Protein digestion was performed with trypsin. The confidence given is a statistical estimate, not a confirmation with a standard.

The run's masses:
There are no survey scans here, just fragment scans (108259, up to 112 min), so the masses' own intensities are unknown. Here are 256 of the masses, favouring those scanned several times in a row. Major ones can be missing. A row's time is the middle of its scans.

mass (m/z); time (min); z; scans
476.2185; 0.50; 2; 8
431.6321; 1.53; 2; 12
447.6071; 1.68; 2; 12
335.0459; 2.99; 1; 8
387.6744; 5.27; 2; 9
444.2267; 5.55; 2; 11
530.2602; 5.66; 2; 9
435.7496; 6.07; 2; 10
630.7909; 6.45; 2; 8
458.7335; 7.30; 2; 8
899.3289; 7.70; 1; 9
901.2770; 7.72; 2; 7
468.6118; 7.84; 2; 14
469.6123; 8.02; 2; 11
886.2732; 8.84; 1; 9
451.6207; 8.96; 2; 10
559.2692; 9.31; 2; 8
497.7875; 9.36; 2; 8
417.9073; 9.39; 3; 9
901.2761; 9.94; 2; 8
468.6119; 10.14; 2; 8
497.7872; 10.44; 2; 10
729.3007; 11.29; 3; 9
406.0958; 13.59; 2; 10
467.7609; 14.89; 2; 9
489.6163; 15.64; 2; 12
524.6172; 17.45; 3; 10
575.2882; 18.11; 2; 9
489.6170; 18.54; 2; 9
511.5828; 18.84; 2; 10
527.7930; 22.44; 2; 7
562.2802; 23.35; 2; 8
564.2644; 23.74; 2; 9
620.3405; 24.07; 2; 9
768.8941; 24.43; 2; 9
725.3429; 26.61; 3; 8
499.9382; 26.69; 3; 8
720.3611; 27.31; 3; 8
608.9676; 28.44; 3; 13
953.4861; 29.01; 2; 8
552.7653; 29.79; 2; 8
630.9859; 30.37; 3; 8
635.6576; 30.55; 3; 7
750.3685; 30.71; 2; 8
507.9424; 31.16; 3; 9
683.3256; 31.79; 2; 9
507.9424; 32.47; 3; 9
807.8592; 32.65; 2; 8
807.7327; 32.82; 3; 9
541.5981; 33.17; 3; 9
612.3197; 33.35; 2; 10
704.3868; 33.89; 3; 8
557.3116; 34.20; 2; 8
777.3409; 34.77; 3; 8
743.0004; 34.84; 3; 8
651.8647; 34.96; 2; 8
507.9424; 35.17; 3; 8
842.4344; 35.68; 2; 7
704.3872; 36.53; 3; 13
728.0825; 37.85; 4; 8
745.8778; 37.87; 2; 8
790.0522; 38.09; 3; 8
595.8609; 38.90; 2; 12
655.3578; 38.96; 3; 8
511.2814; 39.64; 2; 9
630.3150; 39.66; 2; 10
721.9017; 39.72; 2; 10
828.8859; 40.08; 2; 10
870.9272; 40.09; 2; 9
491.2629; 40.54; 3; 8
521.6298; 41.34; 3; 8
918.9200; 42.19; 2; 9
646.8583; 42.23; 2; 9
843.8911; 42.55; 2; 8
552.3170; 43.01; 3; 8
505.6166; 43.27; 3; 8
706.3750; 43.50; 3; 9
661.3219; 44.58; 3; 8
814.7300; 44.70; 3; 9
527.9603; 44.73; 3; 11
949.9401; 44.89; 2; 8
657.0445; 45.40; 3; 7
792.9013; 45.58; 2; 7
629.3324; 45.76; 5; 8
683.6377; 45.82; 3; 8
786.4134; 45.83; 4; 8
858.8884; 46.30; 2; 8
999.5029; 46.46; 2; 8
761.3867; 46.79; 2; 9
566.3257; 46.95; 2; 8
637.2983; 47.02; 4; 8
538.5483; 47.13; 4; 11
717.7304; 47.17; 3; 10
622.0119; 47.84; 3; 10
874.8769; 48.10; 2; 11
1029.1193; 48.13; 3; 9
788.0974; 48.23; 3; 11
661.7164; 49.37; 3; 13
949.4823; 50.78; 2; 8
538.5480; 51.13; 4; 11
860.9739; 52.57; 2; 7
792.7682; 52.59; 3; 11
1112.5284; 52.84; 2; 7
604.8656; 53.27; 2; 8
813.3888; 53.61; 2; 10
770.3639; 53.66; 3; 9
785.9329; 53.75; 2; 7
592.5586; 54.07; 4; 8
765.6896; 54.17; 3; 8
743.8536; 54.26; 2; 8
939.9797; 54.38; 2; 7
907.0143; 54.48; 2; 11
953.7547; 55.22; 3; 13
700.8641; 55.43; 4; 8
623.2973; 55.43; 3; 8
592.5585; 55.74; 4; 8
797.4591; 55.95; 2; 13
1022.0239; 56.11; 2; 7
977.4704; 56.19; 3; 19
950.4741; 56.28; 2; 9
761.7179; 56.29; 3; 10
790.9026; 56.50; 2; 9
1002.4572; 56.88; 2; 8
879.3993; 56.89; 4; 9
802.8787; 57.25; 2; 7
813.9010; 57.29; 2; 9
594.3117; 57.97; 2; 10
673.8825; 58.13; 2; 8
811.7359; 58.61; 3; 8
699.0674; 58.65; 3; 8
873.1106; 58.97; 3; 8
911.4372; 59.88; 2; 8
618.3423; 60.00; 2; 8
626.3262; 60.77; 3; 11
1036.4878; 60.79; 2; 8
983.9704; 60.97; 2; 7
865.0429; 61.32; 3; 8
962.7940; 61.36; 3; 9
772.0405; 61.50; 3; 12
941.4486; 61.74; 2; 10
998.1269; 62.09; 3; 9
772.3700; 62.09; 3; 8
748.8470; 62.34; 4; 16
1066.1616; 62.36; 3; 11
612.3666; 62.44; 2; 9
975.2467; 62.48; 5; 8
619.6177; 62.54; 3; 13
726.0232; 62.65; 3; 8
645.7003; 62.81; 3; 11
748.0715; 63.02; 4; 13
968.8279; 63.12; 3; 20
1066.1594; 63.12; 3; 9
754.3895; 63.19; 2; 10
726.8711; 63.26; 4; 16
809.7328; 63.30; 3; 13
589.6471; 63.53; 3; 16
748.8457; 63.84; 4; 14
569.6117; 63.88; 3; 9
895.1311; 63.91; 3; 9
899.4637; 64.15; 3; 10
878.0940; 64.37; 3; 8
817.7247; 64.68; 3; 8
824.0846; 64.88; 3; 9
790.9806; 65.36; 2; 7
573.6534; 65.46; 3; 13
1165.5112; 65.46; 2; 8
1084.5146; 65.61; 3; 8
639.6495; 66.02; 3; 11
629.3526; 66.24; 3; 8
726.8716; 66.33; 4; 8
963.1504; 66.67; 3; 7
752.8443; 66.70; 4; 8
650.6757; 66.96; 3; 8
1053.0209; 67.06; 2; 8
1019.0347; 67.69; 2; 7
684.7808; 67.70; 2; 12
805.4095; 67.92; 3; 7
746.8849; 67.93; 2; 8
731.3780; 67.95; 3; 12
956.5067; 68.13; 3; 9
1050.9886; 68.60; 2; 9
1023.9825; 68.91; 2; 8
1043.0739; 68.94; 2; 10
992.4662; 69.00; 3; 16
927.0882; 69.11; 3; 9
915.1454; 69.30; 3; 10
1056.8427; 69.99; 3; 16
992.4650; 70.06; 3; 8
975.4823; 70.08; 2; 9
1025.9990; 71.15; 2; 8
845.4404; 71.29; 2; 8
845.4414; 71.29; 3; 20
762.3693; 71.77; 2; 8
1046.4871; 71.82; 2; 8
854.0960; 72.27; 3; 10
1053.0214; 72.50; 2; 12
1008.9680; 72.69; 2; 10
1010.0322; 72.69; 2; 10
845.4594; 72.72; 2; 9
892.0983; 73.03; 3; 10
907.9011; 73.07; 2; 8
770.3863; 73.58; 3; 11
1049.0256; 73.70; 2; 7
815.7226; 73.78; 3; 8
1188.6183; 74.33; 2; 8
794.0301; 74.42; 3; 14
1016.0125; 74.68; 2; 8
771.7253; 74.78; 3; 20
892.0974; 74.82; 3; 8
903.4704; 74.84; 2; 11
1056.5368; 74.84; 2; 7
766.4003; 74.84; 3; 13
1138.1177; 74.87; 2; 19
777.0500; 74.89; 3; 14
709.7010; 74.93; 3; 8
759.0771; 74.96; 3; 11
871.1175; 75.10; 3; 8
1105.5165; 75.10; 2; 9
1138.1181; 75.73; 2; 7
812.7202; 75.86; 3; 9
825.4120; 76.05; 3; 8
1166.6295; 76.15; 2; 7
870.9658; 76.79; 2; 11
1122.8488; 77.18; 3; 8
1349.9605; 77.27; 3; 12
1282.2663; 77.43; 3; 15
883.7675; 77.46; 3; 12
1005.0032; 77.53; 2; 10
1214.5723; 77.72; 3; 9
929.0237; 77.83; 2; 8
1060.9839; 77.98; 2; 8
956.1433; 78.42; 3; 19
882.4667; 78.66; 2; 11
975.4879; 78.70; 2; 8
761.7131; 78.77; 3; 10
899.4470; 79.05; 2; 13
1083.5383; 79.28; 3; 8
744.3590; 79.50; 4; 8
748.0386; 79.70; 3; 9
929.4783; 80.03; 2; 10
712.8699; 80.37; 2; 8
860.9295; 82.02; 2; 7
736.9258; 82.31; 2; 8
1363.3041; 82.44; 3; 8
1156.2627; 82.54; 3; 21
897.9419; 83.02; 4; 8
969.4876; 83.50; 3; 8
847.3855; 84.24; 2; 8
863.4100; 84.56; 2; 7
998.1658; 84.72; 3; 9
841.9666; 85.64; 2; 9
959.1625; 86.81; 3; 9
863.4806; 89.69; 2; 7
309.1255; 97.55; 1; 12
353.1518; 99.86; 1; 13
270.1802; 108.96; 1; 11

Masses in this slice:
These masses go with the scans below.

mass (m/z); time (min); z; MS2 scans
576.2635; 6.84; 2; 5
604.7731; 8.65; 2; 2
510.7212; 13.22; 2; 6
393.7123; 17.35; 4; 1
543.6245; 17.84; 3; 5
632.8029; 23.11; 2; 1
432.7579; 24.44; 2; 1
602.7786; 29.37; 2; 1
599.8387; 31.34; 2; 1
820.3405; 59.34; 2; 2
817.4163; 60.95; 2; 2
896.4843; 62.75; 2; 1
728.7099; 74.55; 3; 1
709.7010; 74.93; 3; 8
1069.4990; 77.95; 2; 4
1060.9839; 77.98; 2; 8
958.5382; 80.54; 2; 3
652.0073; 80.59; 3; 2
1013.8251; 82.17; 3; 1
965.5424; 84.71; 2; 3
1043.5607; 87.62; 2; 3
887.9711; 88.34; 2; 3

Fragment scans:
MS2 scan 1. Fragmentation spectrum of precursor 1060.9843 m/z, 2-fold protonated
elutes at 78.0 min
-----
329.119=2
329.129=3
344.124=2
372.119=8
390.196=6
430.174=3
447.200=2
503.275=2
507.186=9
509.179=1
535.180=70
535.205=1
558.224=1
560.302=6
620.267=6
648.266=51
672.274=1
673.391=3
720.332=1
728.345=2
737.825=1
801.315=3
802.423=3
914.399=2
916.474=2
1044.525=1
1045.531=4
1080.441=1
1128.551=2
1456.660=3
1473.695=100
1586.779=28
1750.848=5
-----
Explained peaks: 390.196 -> y4, 503.275 -> y5, 560.302 -> y6, 673.391 -> y7, 802.423 -> y8, 916.474 -> y9, 1044.525 -> y10, 1473.695 -> y14, 1586.779 -> y15, 372.119 -> b3, 535.180 -> b4, 648.266 -> b5, 1128.551 -> y11-NH3, 1456.660 -> y14-NH3, 728.345 -> y14-H2O^2, 344.124 -> a3, 507.186 -> a4, 620.267 -> a5, 329.129 -> internal-PC(+57.02)A, 430.174 -> internal-PC(+57.02)AT, 672.274 -> internal-PC(+57.02)ATQN
Candidate: C(+39.99)DIYLPC(+57.02)ATQNELGLDGAK
Confidence: 70%

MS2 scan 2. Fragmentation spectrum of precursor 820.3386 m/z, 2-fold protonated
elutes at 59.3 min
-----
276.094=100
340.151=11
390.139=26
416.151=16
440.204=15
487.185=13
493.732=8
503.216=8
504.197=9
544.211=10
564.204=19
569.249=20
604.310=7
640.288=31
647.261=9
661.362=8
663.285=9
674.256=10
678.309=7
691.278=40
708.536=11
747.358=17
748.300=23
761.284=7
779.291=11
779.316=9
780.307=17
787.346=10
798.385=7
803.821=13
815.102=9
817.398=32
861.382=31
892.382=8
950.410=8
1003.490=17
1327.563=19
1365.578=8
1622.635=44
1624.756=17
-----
Explained peaks: 390.139 -> y3, 564.204 -> y5, 779.291 -> y8, 892.382 -> y9, 416.151 -> b3, 487.185 -> b4, 544.211 -> b5, 691.278 -> b6, 748.300 -> b7, 861.382 -> b8, 761.284 -> y8-H2O, 674.256 -> b6-NH3, 663.285 -> a6
Candidate: NWDAGFGLSGASSNPC(+57.02)
Confidence: 99%

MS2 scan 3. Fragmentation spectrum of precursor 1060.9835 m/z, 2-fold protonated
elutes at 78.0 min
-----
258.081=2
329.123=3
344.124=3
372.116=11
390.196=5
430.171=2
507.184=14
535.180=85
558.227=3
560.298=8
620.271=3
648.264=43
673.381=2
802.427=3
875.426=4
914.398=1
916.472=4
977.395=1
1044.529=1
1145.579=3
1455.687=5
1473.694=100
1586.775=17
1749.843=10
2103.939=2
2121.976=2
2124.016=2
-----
Explained peaks: 390.196 -> y4, 560.298 -> y6, 673.381 -> y7, 802.427 -> y8, 916.472 -> y9, 1044.529 -> y10, 1145.579 -> y11, 1473.694 -> y14, 1586.775 -> y15, 1749.843 -> y16, 875.426 -> y16^2, 372.116 -> b3, 535.180 -> b4, 648.264 -> b5, 1455.687 -> y14-H2O, 344.124 -> a3, 620.271 -> a5, 329.123 -> internal-PC(+57.02)A, 430.171 -> internal-PC(+57.02)AT
Candidate: C(+39.99)DIYLPC(+57.02)ATQNELGLDGAK
Confidence: 70%

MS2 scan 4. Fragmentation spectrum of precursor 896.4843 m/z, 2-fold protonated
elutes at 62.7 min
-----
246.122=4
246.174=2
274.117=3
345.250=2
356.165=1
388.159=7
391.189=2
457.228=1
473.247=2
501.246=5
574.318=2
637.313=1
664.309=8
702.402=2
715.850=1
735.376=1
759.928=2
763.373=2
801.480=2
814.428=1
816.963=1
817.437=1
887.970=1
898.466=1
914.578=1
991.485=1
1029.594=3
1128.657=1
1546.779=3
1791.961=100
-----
Explained peaks: 345.250 -> y3, 574.318 -> y5, 702.402 -> y6, 801.480 -> y7, 914.578 -> y8, 1029.594 -> y9, 1128.657 -> y10, 759.928 -> y13^2, 274.117 -> b2, 388.159 -> b3, 501.246 -> b4, 664.309 -> b5, 763.373 -> b6, 991.485 -> b8, 1546.779 -> b13, 715.850 -> b12-NH3^2, 814.428 -> b14-H2O^2, 246.122 -> a2, 887.970 -> parent-NH3^2, 1791.961 -> parent
Candidate: C(+57.02)INLYVDLVKNDVVK
Confidence: 99%

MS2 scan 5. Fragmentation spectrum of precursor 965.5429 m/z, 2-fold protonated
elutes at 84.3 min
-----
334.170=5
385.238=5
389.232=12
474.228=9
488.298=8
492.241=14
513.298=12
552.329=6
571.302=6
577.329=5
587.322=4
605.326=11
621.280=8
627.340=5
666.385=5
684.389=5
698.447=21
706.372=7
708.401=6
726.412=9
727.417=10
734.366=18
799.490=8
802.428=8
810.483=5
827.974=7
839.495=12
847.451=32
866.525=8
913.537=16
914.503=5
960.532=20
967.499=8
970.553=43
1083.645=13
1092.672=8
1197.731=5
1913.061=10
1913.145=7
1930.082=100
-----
Explained peaks: 389.232 -> y3, 488.298 -> y4, 698.447 -> y6, 799.490 -> y7, 913.537 -> y8, 970.553 -> y9, 1083.645 -> y10, 334.170 -> b3, 492.241 -> b5, 605.326 -> b6, 734.366 -> b7, 847.451 -> b8, 960.532 -> b9, 474.228 -> b5-H2O, 587.322 -> b6-H2O, 577.329 -> a6, 706.372 -> a7, 1930.082 -> parent
Candidate: IYGSALELIGNTPLVE(+14.02)VK
Confidence: 85%

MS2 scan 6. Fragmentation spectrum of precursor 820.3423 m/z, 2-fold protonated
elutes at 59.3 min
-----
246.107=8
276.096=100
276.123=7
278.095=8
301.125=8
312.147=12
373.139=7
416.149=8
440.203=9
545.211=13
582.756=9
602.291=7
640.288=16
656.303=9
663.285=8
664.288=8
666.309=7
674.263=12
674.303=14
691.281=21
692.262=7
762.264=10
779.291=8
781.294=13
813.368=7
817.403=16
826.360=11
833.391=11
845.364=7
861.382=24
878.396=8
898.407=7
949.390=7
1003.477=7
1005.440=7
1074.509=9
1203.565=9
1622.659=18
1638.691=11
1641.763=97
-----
Same precursor as scan 2 and at about the same time. The peaks in common include scan 2's b3, b6, b8 and y8.
Explained peaks: 276.096 -> y2, 692.262 -> y7, 779.291 -> y8, 949.390 -> y10, 301.125 -> b2, 416.149 -> b3, 691.281 -> b6, 861.382 -> b8, 1005.440 -> b10, 762.264 -> y8-NH3, 674.263 -> b6-NH3, 663.285 -> a6, 833.391 -> a8
Candidate: NWDAGFGLSGASSNPC(+57.02)
Confidence: 90%

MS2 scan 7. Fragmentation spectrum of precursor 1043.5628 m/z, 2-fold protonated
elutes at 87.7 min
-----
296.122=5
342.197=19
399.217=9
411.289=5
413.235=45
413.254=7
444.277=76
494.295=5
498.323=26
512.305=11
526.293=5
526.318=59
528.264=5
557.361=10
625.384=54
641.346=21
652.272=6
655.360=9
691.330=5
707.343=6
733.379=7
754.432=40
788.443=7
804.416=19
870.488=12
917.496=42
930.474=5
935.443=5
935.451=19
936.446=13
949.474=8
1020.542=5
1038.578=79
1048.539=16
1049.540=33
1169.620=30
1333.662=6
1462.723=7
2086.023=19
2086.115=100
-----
Explained peaks: 444.277 -> y4, 557.361 -> y5, 870.488 -> y8, 1038.578 -> y10, 1169.620 -> y11, 930.474 -> y17^2, 342.197 -> b3, 413.235 -> b4, 526.318 -> b5, 625.384 -> b6, 754.432 -> b7, 917.496 -> b8, 1048.539 -> b9, 655.360 -> y6-NH3, 498.323 -> a5, 1020.542 -> a9, 2086.115 -> parent
Candidate: LLDAIVEYMPAPTDIPSIK
Confidence: 99%

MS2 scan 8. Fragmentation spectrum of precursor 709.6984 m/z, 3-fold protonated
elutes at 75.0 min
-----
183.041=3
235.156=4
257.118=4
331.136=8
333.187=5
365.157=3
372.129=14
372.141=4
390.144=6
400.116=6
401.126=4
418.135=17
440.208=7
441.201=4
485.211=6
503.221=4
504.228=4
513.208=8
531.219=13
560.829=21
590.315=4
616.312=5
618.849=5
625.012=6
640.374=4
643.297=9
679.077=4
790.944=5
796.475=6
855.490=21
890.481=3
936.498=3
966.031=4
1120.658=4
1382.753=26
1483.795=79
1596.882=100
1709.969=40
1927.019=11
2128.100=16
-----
Explained peaks: 333.187 -> y2, 640.374 -> y5, 796.475 -> y6, 1120.658 -> y9, 560.829 -> y9^2, 1382.753 -> y11, 1483.795 -> y12, 1596.882 -> y13, 1709.969 -> y14, 855.490 -> y14^2, 1927.019 -> y16, 418.135 -> b4, 531.219 -> b5, 513.208 -> b5-H2O, 390.144 -> a4, 440.208 -> internal-DPNL
Candidate: EAGC(+57.02)IITFDPNLRPPLWK
Confidence: 99%

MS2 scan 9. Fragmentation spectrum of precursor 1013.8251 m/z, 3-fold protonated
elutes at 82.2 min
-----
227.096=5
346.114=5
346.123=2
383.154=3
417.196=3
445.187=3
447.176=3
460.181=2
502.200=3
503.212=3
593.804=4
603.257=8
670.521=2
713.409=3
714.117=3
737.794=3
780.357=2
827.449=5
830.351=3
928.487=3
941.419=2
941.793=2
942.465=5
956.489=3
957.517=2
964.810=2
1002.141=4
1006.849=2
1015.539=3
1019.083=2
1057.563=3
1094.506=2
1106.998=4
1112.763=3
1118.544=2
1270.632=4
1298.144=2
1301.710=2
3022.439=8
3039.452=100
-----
Explained peaks: 713.409 -> y7, 827.449 -> y8, 956.489 -> y9, 593.804 -> y11^2, 1298.144 -> y24^2, 941.793 -> y26^3, 346.123 -> b3, 445.187 -> b4, 502.200 -> b5, 603.257 -> b6, 1106.998 -> b20^2, 417.196 -> a4
Candidate: ESEVGTGFDALNEKYVNMVENGILDPAK
Confidence: 90%

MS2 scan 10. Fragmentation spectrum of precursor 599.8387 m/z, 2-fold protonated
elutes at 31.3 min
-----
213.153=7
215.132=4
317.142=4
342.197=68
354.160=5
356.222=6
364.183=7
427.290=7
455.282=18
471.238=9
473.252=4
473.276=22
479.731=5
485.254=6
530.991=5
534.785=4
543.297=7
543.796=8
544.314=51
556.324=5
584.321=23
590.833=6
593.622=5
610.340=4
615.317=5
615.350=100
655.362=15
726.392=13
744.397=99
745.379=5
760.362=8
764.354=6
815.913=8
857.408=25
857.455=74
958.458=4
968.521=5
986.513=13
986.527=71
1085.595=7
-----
Explained peaks: 473.276 -> y4, 544.314 -> y5, 615.350 -> y6, 744.397 -> y7, 986.527 -> y9, 1085.595 -> y10, 543.297 -> y10^2, 342.197 -> b3, 455.282 -> b4, 584.321 -> b5, 655.362 -> b6, 726.392 -> b7, 364.183 -> y7-NH3^2, 968.521 -> y9-H2O, 485.254 -> y9-NH3^2, 534.785 -> y10-NH3^2, 427.290 -> a4, 556.324 -> a5, 590.833 -> parent-H2O^2, 471.238 -> internal-VELE, 543.796 -> y10^2 isotope
Candidate: IVELEAAQVAR
Confidence: 99%

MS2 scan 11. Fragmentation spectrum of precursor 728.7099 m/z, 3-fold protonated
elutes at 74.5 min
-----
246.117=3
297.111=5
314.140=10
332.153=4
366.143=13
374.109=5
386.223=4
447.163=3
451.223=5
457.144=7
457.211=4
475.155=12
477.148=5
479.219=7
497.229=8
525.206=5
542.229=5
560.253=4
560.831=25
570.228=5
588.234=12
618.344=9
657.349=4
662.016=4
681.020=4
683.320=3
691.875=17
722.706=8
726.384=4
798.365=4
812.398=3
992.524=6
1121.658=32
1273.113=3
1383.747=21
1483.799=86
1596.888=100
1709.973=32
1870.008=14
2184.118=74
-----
Explained peaks: no assignments
Candidate: unknown

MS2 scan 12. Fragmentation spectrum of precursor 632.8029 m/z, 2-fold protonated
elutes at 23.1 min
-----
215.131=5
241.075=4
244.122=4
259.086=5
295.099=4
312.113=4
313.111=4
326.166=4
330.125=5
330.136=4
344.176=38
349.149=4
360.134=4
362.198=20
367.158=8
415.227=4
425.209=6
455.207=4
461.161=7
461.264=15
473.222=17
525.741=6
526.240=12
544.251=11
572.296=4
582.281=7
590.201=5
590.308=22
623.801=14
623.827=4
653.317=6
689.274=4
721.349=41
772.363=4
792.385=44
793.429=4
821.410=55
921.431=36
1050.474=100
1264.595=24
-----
Explained peaks: 362.198 -> y3, 461.264 -> y4, 590.308 -> y5, 721.349 -> y6, 792.385 -> y7, 921.431 -> y8, 1050.474 -> y9, 525.741 -> y9^2, 582.281 -> y10^2, 344.176 -> b3, 473.222 -> b4, 544.251 -> b5, 572.296 -> y5-H2O, 326.166 -> b3-H2O, 455.207 -> b4-H2O, 526.240 -> b5-H2O, 623.801 -> parent-H2O^2, 1264.595 -> parent, 330.125 -> internal-EEA
Candidate: TIEEAMEVTNK
Confidence: 99%

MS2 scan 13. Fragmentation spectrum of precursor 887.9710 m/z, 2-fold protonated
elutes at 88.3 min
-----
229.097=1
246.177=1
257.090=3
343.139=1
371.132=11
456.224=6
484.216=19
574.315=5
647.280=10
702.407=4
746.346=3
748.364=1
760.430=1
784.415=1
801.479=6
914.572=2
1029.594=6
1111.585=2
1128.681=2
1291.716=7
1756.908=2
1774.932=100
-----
Against scan 4, the neutral mass is about 17.03 Da lighter. The peaks in common include scan 4's y5, y6, y7, y8, y9 and y10. Shifted by that mass: that scan's b3 to 371.132, b4 to 484.216, b5 to 647.280, b6 to 746.346.
Explained peaks: 246.177 -> y2, 574.315 -> y5, 702.407 -> y6, 801.479 -> y7, 914.572 -> y8, 1029.594 -> y9, 1128.681 -> y10, 1291.716 -> y11, 371.132 -> b3, 484.216 -> b4, 647.280 -> b5, 746.346 -> b6, 343.139 -> a3, 456.224 -> a4, 1774.932 -> parent
Candidate: C(+57.02)IN(-17.03)LYVDLVKNDVVK
Confidence: 65%

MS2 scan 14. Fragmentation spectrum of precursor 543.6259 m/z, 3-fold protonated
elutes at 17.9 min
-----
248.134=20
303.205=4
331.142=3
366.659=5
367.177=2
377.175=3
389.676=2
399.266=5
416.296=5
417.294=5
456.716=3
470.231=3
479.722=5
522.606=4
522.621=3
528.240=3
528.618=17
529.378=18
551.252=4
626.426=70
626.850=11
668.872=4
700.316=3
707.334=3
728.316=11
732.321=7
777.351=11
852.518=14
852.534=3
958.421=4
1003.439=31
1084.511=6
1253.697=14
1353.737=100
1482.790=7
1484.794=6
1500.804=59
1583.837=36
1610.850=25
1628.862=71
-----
Explained peaks: 416.296 -> y3, 529.378 -> y4, 626.426 -> y5, 852.534 -> y7, 626.850 -> y10^2, 1353.737 -> y11, 1500.804 -> y12, 377.175 -> b3, 777.351 -> b6, 1003.439 -> b8, 399.266 -> y3-NH3, 668.872 -> y11-NH3^2, 1482.790 -> y12-H2O, 248.134 -> a2, 1628.862 -> parent
Candidate: (+57.02)-AFTERDPEPIIKR
Confidence: 45%
Could also be: (+57.02)-AFTERDPEPILKR, 45%
Leucine and isoleucine cannot be told apart here.

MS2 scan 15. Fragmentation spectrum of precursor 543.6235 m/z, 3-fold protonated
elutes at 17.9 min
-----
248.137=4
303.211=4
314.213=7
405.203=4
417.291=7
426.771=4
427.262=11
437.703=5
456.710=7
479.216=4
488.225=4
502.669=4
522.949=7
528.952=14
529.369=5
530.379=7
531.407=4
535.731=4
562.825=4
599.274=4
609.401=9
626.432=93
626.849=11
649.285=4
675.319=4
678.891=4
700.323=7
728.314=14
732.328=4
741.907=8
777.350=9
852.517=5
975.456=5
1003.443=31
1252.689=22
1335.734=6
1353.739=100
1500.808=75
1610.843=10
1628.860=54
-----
Explained peaks: 303.211 -> y2, 626.432 -> y5, 852.517 -> y7, 426.771 -> y7^2, 1252.689 -> y10, 626.849 -> y10^2, 1353.739 -> y11, 1500.808 -> y12, 777.350 -> b6, 437.703 -> b7^2, 1003.443 -> b8, 609.401 -> y5-NH3, 1335.734 -> y11-H2O, 741.907 -> y12-H2O^2, 248.137 -> a2, 1628.860 -> parent
Candidate: (+57.02)-AFTERDPEPIIKR
Confidence: 40%
Could also be: (+57.02)-AFTERDPEPILKR, 40%
Leucine and isoleucine cannot be told apart here.

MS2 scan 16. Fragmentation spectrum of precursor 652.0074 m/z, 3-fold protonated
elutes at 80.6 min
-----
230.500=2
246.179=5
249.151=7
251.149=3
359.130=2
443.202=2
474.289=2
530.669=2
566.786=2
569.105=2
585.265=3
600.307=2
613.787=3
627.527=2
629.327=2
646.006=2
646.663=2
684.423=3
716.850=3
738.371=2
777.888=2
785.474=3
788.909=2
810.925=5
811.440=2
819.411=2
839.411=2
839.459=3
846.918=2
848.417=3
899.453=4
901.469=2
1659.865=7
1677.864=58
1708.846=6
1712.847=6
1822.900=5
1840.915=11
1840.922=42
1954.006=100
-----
Explained peaks: 246.179 -> y2, 474.289 -> y4, 684.423 -> y6, 785.474 -> y7, 810.925 -> y15^2, 1677.864 -> y16, 1840.922 -> y17, 1708.846 -> b16, 1659.865 -> y16-H2O, 1822.900 -> y17-H2O, 646.006 -> parent-H2O^3, 1954.006 -> parent
Candidate: IYGSALELIGNTPLVEVK with a calcium ion in place of two protons (+37.947 Da) (unlocalised)
Confidence: 40%

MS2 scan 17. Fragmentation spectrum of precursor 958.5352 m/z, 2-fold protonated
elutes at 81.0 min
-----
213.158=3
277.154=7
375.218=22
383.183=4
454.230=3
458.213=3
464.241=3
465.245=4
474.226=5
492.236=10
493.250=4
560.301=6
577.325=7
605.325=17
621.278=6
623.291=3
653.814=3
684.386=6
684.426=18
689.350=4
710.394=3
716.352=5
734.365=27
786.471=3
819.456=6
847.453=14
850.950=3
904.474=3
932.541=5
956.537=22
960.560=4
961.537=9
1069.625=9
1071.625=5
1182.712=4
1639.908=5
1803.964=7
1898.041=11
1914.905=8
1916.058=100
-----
Relative to scan 5, the neutral mass is about 14.02 Da lighter. Shared peaks include scan 5's b5, b6, b7 and b8. Moved by the same mass: scan 5's y3 to 375.218, y6 to 684.426, y9 to 956.537, y10 to 1069.625.
Explained peaks: 375.218 -> y3, 684.426 -> y6, 956.537 -> y9, 1069.625 -> y10, 1182.712 -> y11, 1639.908 -> y16, 277.154 -> b2, 492.236 -> b5, 605.325 -> b6, 734.365 -> b7, 847.453 -> b8, 474.226 -> b5-H2O, 716.352 -> b7-H2O, 819.456 -> a8, 1916.058 -> parent, 213.158 -> internal-LV
Candidate: IYGSALELIGNTPLVEVK
Confidence: 90%

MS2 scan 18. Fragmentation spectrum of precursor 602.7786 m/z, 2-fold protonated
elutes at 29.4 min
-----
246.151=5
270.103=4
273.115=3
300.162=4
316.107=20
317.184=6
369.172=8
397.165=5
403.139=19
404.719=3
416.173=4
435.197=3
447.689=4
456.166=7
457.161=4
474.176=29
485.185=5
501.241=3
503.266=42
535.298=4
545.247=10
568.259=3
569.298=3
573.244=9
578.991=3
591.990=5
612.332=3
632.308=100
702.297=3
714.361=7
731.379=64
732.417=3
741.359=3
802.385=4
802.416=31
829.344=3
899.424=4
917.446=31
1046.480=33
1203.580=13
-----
Explained peaks: 246.151 -> y2, 317.184 -> y3, 503.266 -> y4, 632.308 -> y5, 731.379 -> y6, 802.416 -> y7, 917.446 -> y8, 1046.480 -> y9, 403.139 -> b4, 474.176 -> b5, 573.244 -> b6, 702.297 -> b7, 300.162 -> y3-NH3, 714.361 -> y6-NH3, 899.424 -> y8-H2O, 270.103 -> b3-H2O, 456.166 -> b5-H2O
Candidate: SAEDAVEWAAR
Confidence: 99%

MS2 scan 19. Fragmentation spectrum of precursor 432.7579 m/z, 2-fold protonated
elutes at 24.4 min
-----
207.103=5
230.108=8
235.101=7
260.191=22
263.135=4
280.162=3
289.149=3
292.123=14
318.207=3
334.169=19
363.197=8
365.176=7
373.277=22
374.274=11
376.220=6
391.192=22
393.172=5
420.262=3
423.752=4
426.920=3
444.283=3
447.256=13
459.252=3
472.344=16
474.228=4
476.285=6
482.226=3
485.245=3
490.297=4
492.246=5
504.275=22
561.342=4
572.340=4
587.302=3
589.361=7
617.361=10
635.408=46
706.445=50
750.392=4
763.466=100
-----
Explained peaks: 260.191 -> y2, 373.277 -> y3, 472.344 -> y4, 635.408 -> y5, 318.207 -> y5^2, 706.445 -> y6, 763.466 -> y7, 230.108 -> b3, 393.172 -> b4, 492.246 -> b5, 474.228 -> b5-H2O, 365.176 -> a4, 423.752 -> parent-H2O^2, 263.135 -> internal-YV, 376.220 -> internal-YVI, 391.192 -> internal-GAYV, 447.256 -> internal-AYVI
Candidate: TGAYVILK
Confidence: 99%

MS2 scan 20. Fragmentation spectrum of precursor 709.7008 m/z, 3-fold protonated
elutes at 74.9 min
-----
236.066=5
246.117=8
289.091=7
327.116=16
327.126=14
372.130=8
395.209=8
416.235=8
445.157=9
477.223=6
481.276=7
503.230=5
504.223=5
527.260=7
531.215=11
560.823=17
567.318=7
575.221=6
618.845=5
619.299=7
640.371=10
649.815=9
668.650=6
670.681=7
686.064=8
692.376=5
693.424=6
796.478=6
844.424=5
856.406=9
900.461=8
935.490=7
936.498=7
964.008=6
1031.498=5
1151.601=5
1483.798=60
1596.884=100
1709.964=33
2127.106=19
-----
The same precursor as scan 8 and at about the same time. Recurring here: that scan's b5, y5, y6, y9^2, y12, y13 and y14.
Explained peaks: 640.371 -> y5, 796.478 -> y6, 560.823 -> y9^2, 1483.798 -> y12, 1596.884 -> y13, 1709.964 -> y14, 935.490 -> y15^2, 964.008 -> y16^2, 531.215 -> b5, 327.126 -> internal-DPN
Candidate: EAGC(+57.02)IITFDPNLRPPLWK
Confidence: 90%

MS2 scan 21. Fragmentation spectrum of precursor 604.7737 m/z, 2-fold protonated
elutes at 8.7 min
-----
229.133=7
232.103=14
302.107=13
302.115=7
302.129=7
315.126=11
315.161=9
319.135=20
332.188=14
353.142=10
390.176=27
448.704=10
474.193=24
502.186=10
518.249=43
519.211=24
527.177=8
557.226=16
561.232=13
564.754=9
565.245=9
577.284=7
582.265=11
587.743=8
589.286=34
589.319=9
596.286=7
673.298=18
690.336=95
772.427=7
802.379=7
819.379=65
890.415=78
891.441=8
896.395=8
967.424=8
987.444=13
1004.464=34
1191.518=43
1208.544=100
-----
Explained peaks: 332.188 -> y3, 518.249 -> y5, 589.286 -> y6, 690.336 -> y7, 819.379 -> y8, 890.415 -> y9, 1004.464 -> y10, 319.135 -> b2, 390.176 -> b3, 519.211 -> b4, 315.161 -> y3-NH3, 987.444 -> y10-NH3, 302.115 -> b2-NH3, 502.186 -> b4-NH3, 673.298 -> b6-H2O, 1208.544 -> parent, 315.126 -> internal-NAE
Candidate: (+57.02)-FNAETAGENAK
Confidence: 80%

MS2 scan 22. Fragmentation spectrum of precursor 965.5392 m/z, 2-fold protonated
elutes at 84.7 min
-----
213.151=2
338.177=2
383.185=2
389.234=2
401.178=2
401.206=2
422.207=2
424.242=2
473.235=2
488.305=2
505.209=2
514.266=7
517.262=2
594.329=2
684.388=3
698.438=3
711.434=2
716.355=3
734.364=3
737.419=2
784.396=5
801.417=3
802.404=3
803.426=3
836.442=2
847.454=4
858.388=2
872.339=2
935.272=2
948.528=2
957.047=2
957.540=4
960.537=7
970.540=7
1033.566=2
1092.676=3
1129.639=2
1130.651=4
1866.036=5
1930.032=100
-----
Explained peaks: 389.234 -> y3, 488.305 -> y4, 698.438 -> y6, 970.540 -> y9, 734.364 -> b7, 847.454 -> b8, 960.537 -> b9, 716.355 -> b7-H2O, 957.047 -> parent-NH3^2, 957.540 -> parent-NH3^2 isotope
Candidate: IYGSALELIGNTPLVE(+14.02)VK
Confidence: 35%

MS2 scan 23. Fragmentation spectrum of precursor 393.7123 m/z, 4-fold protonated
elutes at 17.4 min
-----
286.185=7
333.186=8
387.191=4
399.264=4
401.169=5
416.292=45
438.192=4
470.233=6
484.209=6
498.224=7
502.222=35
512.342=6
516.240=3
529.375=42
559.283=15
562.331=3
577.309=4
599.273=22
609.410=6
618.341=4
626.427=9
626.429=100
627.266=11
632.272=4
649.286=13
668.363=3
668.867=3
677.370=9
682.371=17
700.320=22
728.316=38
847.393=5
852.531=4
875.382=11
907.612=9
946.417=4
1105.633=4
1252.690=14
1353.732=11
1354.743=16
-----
Explained peaks: 416.292 -> y3, 529.375 -> y4, 626.429 -> y5, 852.531 -> y7, 562.331 -> y9^2, 1252.690 -> y10, 1353.732 -> y11, 677.370 -> y11^2, 946.417 -> b8, 286.185 -> y2-NH3, 399.264 -> y3-NH3, 512.342 -> y4-NH3, 609.410 -> y5-NH3, 1105.633 -> y9-H2O, 618.341 -> y10-NH3^2, 668.363 -> y11-H2O^2, 668.867 -> y11-NH3^2, 498.224 -> internal-ERDP, 502.222 -> internal-TERD, 1354.743 -> y11 isotope
Candidate: AFTERDPEPIIKR
Confidence: 50%
Could also be: AFTERDPEPILKR, 50%
Leucine and isoleucine cannot be told apart here.

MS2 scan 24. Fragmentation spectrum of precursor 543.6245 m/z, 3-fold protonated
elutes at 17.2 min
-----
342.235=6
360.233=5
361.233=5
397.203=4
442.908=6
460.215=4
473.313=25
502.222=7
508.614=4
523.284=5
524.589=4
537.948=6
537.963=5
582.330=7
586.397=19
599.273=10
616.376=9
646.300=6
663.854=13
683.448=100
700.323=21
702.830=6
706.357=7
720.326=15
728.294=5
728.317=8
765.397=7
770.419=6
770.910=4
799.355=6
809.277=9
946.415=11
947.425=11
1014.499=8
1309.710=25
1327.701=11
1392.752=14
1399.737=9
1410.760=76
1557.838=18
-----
Explained peaks: 360.233 -> y2, 473.313 -> y3, 586.397 -> y4, 683.448 -> y5, 342.235 -> y5^2, 1309.710 -> y10, 1410.760 -> y11, 1557.838 -> y12, 720.326 -> b6, 946.415 -> b8, 582.330 -> y9-NH3^2, 1392.752 -> y11-H2O, 770.419 -> y12-H2O^2, 770.910 -> y12-NH3^2, 799.355 -> b7-H2O, 537.948 -> parent-NH3^3, 502.222 -> internal-TERD, 947.425 -> b8 isotope
Candidate: AFTERDPEPIIK(+57.02)R
Confidence: 35%
Could also be: AFTERDPEPILK(+57.02)R, 35%
Leucine and isoleucine cannot be told apart here.

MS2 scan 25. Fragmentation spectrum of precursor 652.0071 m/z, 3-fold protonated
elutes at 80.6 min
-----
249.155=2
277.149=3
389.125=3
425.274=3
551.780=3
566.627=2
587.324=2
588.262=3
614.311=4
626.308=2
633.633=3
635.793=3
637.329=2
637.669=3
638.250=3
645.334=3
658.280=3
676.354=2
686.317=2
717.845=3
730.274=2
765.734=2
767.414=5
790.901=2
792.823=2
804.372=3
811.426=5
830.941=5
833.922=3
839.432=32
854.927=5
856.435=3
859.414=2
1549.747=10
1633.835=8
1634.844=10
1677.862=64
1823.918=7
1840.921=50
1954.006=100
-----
Explained peaks: 767.414 -> y12^2, 1677.862 -> y14, 839.432 -> y14^2, 1840.921 -> y15, 614.311 -> y15^3, 854.927 -> b14^2, 1823.918 -> y15-NH3, 1954.006 -> parent
Candidate: LYSGTARYHMQMLRVK
Confidence: 75%

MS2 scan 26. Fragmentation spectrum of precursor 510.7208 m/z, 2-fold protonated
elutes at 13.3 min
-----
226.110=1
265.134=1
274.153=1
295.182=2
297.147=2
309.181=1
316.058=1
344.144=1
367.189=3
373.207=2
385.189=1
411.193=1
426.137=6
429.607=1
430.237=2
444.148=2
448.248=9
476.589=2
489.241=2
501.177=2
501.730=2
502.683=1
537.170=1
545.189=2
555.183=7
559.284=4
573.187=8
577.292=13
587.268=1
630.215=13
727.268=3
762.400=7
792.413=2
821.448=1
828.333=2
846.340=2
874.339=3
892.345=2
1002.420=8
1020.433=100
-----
Explained peaks: 448.248 -> y4, 577.292 -> y5, 762.400 -> y7, 316.058 -> b3, 444.148 -> b4, 573.187 -> b5, 630.215 -> b6, 727.268 -> b7, 874.339 -> b8, 559.284 -> y5-H2O, 426.137 -> b4-H2O, 555.183 -> b5-H2O, 846.340 -> a8, 501.730 -> parent-H2O^2, 1020.433 -> parent
Candidate: C(+39.99)DGKEGPFK
Confidence: 75%

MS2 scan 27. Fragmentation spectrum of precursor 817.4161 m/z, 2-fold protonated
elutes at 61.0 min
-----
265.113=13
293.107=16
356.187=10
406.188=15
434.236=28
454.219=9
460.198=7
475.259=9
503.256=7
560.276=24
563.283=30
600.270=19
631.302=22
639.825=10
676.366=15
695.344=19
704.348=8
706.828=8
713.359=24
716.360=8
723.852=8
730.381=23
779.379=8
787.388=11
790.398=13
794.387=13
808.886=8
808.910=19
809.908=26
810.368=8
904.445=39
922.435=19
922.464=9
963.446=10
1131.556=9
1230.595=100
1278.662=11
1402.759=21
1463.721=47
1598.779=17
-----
Explained peaks: 434.236 -> y3, 563.283 -> y4, 676.366 -> y5, 790.398 -> y6, 904.445 -> y7, 1131.556 -> y9, 1278.662 -> y10, 639.825 -> y10^2, 1463.721 -> y12, 356.187 -> b4, 503.256 -> b5, 730.381 -> b7, 631.302 -> y10-NH3^2, 695.344 -> y11-NH3^2, 723.852 -> y12-NH3^2, 600.270 -> b6-NH3, 713.359 -> b7-NH3, 475.259 -> a5, 808.910 -> parent-NH3^2
Candidate: AVGQFNINNLEWTK
Confidence: 99%

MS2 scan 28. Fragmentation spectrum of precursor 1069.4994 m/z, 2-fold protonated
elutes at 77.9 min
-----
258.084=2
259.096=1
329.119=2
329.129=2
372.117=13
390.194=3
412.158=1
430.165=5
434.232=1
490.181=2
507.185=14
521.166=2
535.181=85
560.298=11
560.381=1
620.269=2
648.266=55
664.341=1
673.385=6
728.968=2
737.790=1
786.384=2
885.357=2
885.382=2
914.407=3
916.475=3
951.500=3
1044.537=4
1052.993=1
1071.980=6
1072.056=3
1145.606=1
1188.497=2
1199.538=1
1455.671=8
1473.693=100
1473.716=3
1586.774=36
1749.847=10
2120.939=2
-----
Explained peaks: 390.194 -> y4, 560.298 -> y6, 673.385 -> y7, 916.475 -> y9, 1044.537 -> y10, 1473.693 -> y14, 1586.774 -> y15, 1749.847 -> y16, 1455.671 -> y14-H2O, 329.129 -> internal-PC(+57.02)A
Candidate: C(+57.02)DIYLPC(+57.02)ATQNELGLDGAK
Confidence: 90%

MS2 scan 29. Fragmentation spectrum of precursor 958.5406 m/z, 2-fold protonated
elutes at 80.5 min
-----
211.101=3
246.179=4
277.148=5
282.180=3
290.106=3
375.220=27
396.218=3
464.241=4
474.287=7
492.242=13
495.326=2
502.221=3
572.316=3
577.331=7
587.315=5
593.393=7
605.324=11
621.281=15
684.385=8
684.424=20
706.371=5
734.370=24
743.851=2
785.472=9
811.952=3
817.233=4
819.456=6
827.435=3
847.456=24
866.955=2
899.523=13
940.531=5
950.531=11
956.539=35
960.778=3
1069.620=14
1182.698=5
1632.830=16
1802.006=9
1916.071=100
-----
The same precursor as scan 17 and at about the same time. The peaks in common include scan 17's b6, b7, b8, y3, y6, y9, y10 and y11.
Explained peaks: 246.179 -> y2, 375.220 -> y3, 474.287 -> y4, 684.424 -> y6, 785.472 -> y7, 899.523 -> y8, 956.539 -> y9, 1069.620 -> y10, 1182.698 -> y11, 277.148 -> b2, 492.242 -> b5, 605.324 -> b6, 734.370 -> b7, 847.456 -> b8, 811.952 -> y16-NH3^2, 587.315 -> b6-H2O, 577.331 -> a6, 706.371 -> a7, 819.456 -> a8, 1916.071 -> parent
Candidate: IYGSALELIGNTPLVEVK
Confidence: 99%

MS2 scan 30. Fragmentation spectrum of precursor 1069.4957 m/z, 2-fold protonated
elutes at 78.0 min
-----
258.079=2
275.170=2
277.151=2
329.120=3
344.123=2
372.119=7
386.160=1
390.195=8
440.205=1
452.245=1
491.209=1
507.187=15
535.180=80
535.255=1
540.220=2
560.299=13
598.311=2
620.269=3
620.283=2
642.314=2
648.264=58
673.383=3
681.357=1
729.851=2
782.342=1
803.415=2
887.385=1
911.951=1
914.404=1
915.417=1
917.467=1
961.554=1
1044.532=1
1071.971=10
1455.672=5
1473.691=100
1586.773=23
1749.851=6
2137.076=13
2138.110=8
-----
The same precursor as scan 28 and at about the same time. The peaks in common include that scan's y4, y6, y7, y10, y14, y15 and y16.
Explained peaks: 275.170 -> y3, 390.195 -> y4, 560.299 -> y6, 673.383 -> y7, 1044.532 -> y10, 1473.691 -> y14, 1586.773 -> y15, 1749.851 -> y16, 1455.672 -> y14-H2O, 277.151 -> internal-IY
Candidate: C(+57.02)DIYLPC(+57.02)ATQNELGLDGAK
Confidence: 90%

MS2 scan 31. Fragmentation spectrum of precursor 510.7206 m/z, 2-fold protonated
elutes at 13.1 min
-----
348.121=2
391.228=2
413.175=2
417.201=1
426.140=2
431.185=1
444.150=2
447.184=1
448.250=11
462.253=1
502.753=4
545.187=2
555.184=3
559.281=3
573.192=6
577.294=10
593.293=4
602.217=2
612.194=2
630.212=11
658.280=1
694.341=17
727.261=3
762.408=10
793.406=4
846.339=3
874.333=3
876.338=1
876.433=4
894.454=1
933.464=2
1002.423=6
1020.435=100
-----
Explained peaks: 391.228 -> y3, 448.250 -> y4, 577.294 -> y5, 762.408 -> y7, 444.150 -> b4, 573.192 -> b5, 630.212 -> b6, 727.261 -> b7, 874.333 -> b8, 559.281 -> y5-H2O, 426.140 -> b4-H2O, 555.184 -> b5-H2O, 612.194 -> b6-H2O, 602.217 -> a6, 846.339 -> a8, 1020.435 -> parent, 431.185 -> internal-EGPF
Candidate: C(+39.99)DGKEGPFK
Confidence: 75%

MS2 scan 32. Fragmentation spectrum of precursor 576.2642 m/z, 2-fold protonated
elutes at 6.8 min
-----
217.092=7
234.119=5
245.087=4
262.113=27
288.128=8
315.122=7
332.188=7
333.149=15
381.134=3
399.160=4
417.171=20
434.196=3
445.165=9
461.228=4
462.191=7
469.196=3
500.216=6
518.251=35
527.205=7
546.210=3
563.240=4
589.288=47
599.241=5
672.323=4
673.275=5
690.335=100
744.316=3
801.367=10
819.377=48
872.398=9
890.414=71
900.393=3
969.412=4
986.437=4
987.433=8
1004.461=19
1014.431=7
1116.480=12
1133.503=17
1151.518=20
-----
Explained peaks: 332.188 -> y3, 461.228 -> y4, 518.251 -> y5, 589.288 -> y6, 690.335 -> y7, 819.377 -> y8, 890.414 -> y9, 1004.461 -> y10, 262.113 -> b2, 333.149 -> b3, 462.191 -> b4, 563.240 -> b5, 672.323 -> y7-H2O, 801.367 -> y8-H2O, 872.398 -> y9-H2O, 986.437 -> y10-H2O, 987.433 -> y10-NH3, 245.087 -> b2-NH3, 445.165 -> b4-NH3, 546.210 -> b5-NH3, 673.275 -> b7-H2O, 234.119 -> a2, 434.196 -> a4, 1151.518 -> parent
Candidate: FNAETAGENAK
Confidence: 99%

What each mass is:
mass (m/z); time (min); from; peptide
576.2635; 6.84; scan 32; FNAETAGENAK
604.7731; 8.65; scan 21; (+57.02)-FNAETAGENAK (uncertain)
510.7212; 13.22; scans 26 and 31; C(+39.99)DGKEGPFK (uncertain)
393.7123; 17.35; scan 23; AFTERDPEPIIKR (I or L uncertain)
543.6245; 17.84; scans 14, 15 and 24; (+57.02)-AFTERDPEPIIKR (I or L uncertain)
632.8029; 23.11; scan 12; TIEEAMEVTNK
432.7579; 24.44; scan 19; TGAYVILK
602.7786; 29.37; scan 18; SAEDAVEWAAR
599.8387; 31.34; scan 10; IVELEAAQVAR
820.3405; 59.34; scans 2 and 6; NWDAGFGLSGASSNPC(+57.02)
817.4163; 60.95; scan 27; AVGQFNINNLEWTK
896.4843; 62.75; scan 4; C(+57.02)INLYVDLVKNDVVK
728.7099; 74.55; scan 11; unknown
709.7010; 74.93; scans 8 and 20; EAGC(+57.02)IITFDPNLRPPLWK
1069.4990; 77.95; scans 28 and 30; C(+57.02)DIYLPC(+57.02)ATQNELGLDGAK
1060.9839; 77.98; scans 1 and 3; C(+39.99)DIYLPC(+57.02)ATQNELGLDGAK (uncertain)
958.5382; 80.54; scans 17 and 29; IYGSALELIGNTPLVEVK
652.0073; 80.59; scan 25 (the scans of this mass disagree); LYSGTARYHMQMLRVK (uncertain)
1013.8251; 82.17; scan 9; ESEVGTGFDALNEKYVNMVENGILDPAK
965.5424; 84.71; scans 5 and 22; IYGSALELIGNTPLVE(+14.02)VK
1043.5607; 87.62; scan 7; LLDAIVEYMPAPTDIPSIK
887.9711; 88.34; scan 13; C(+57.02)IN(-17.03)LYVDLVKNDVVK (uncertain)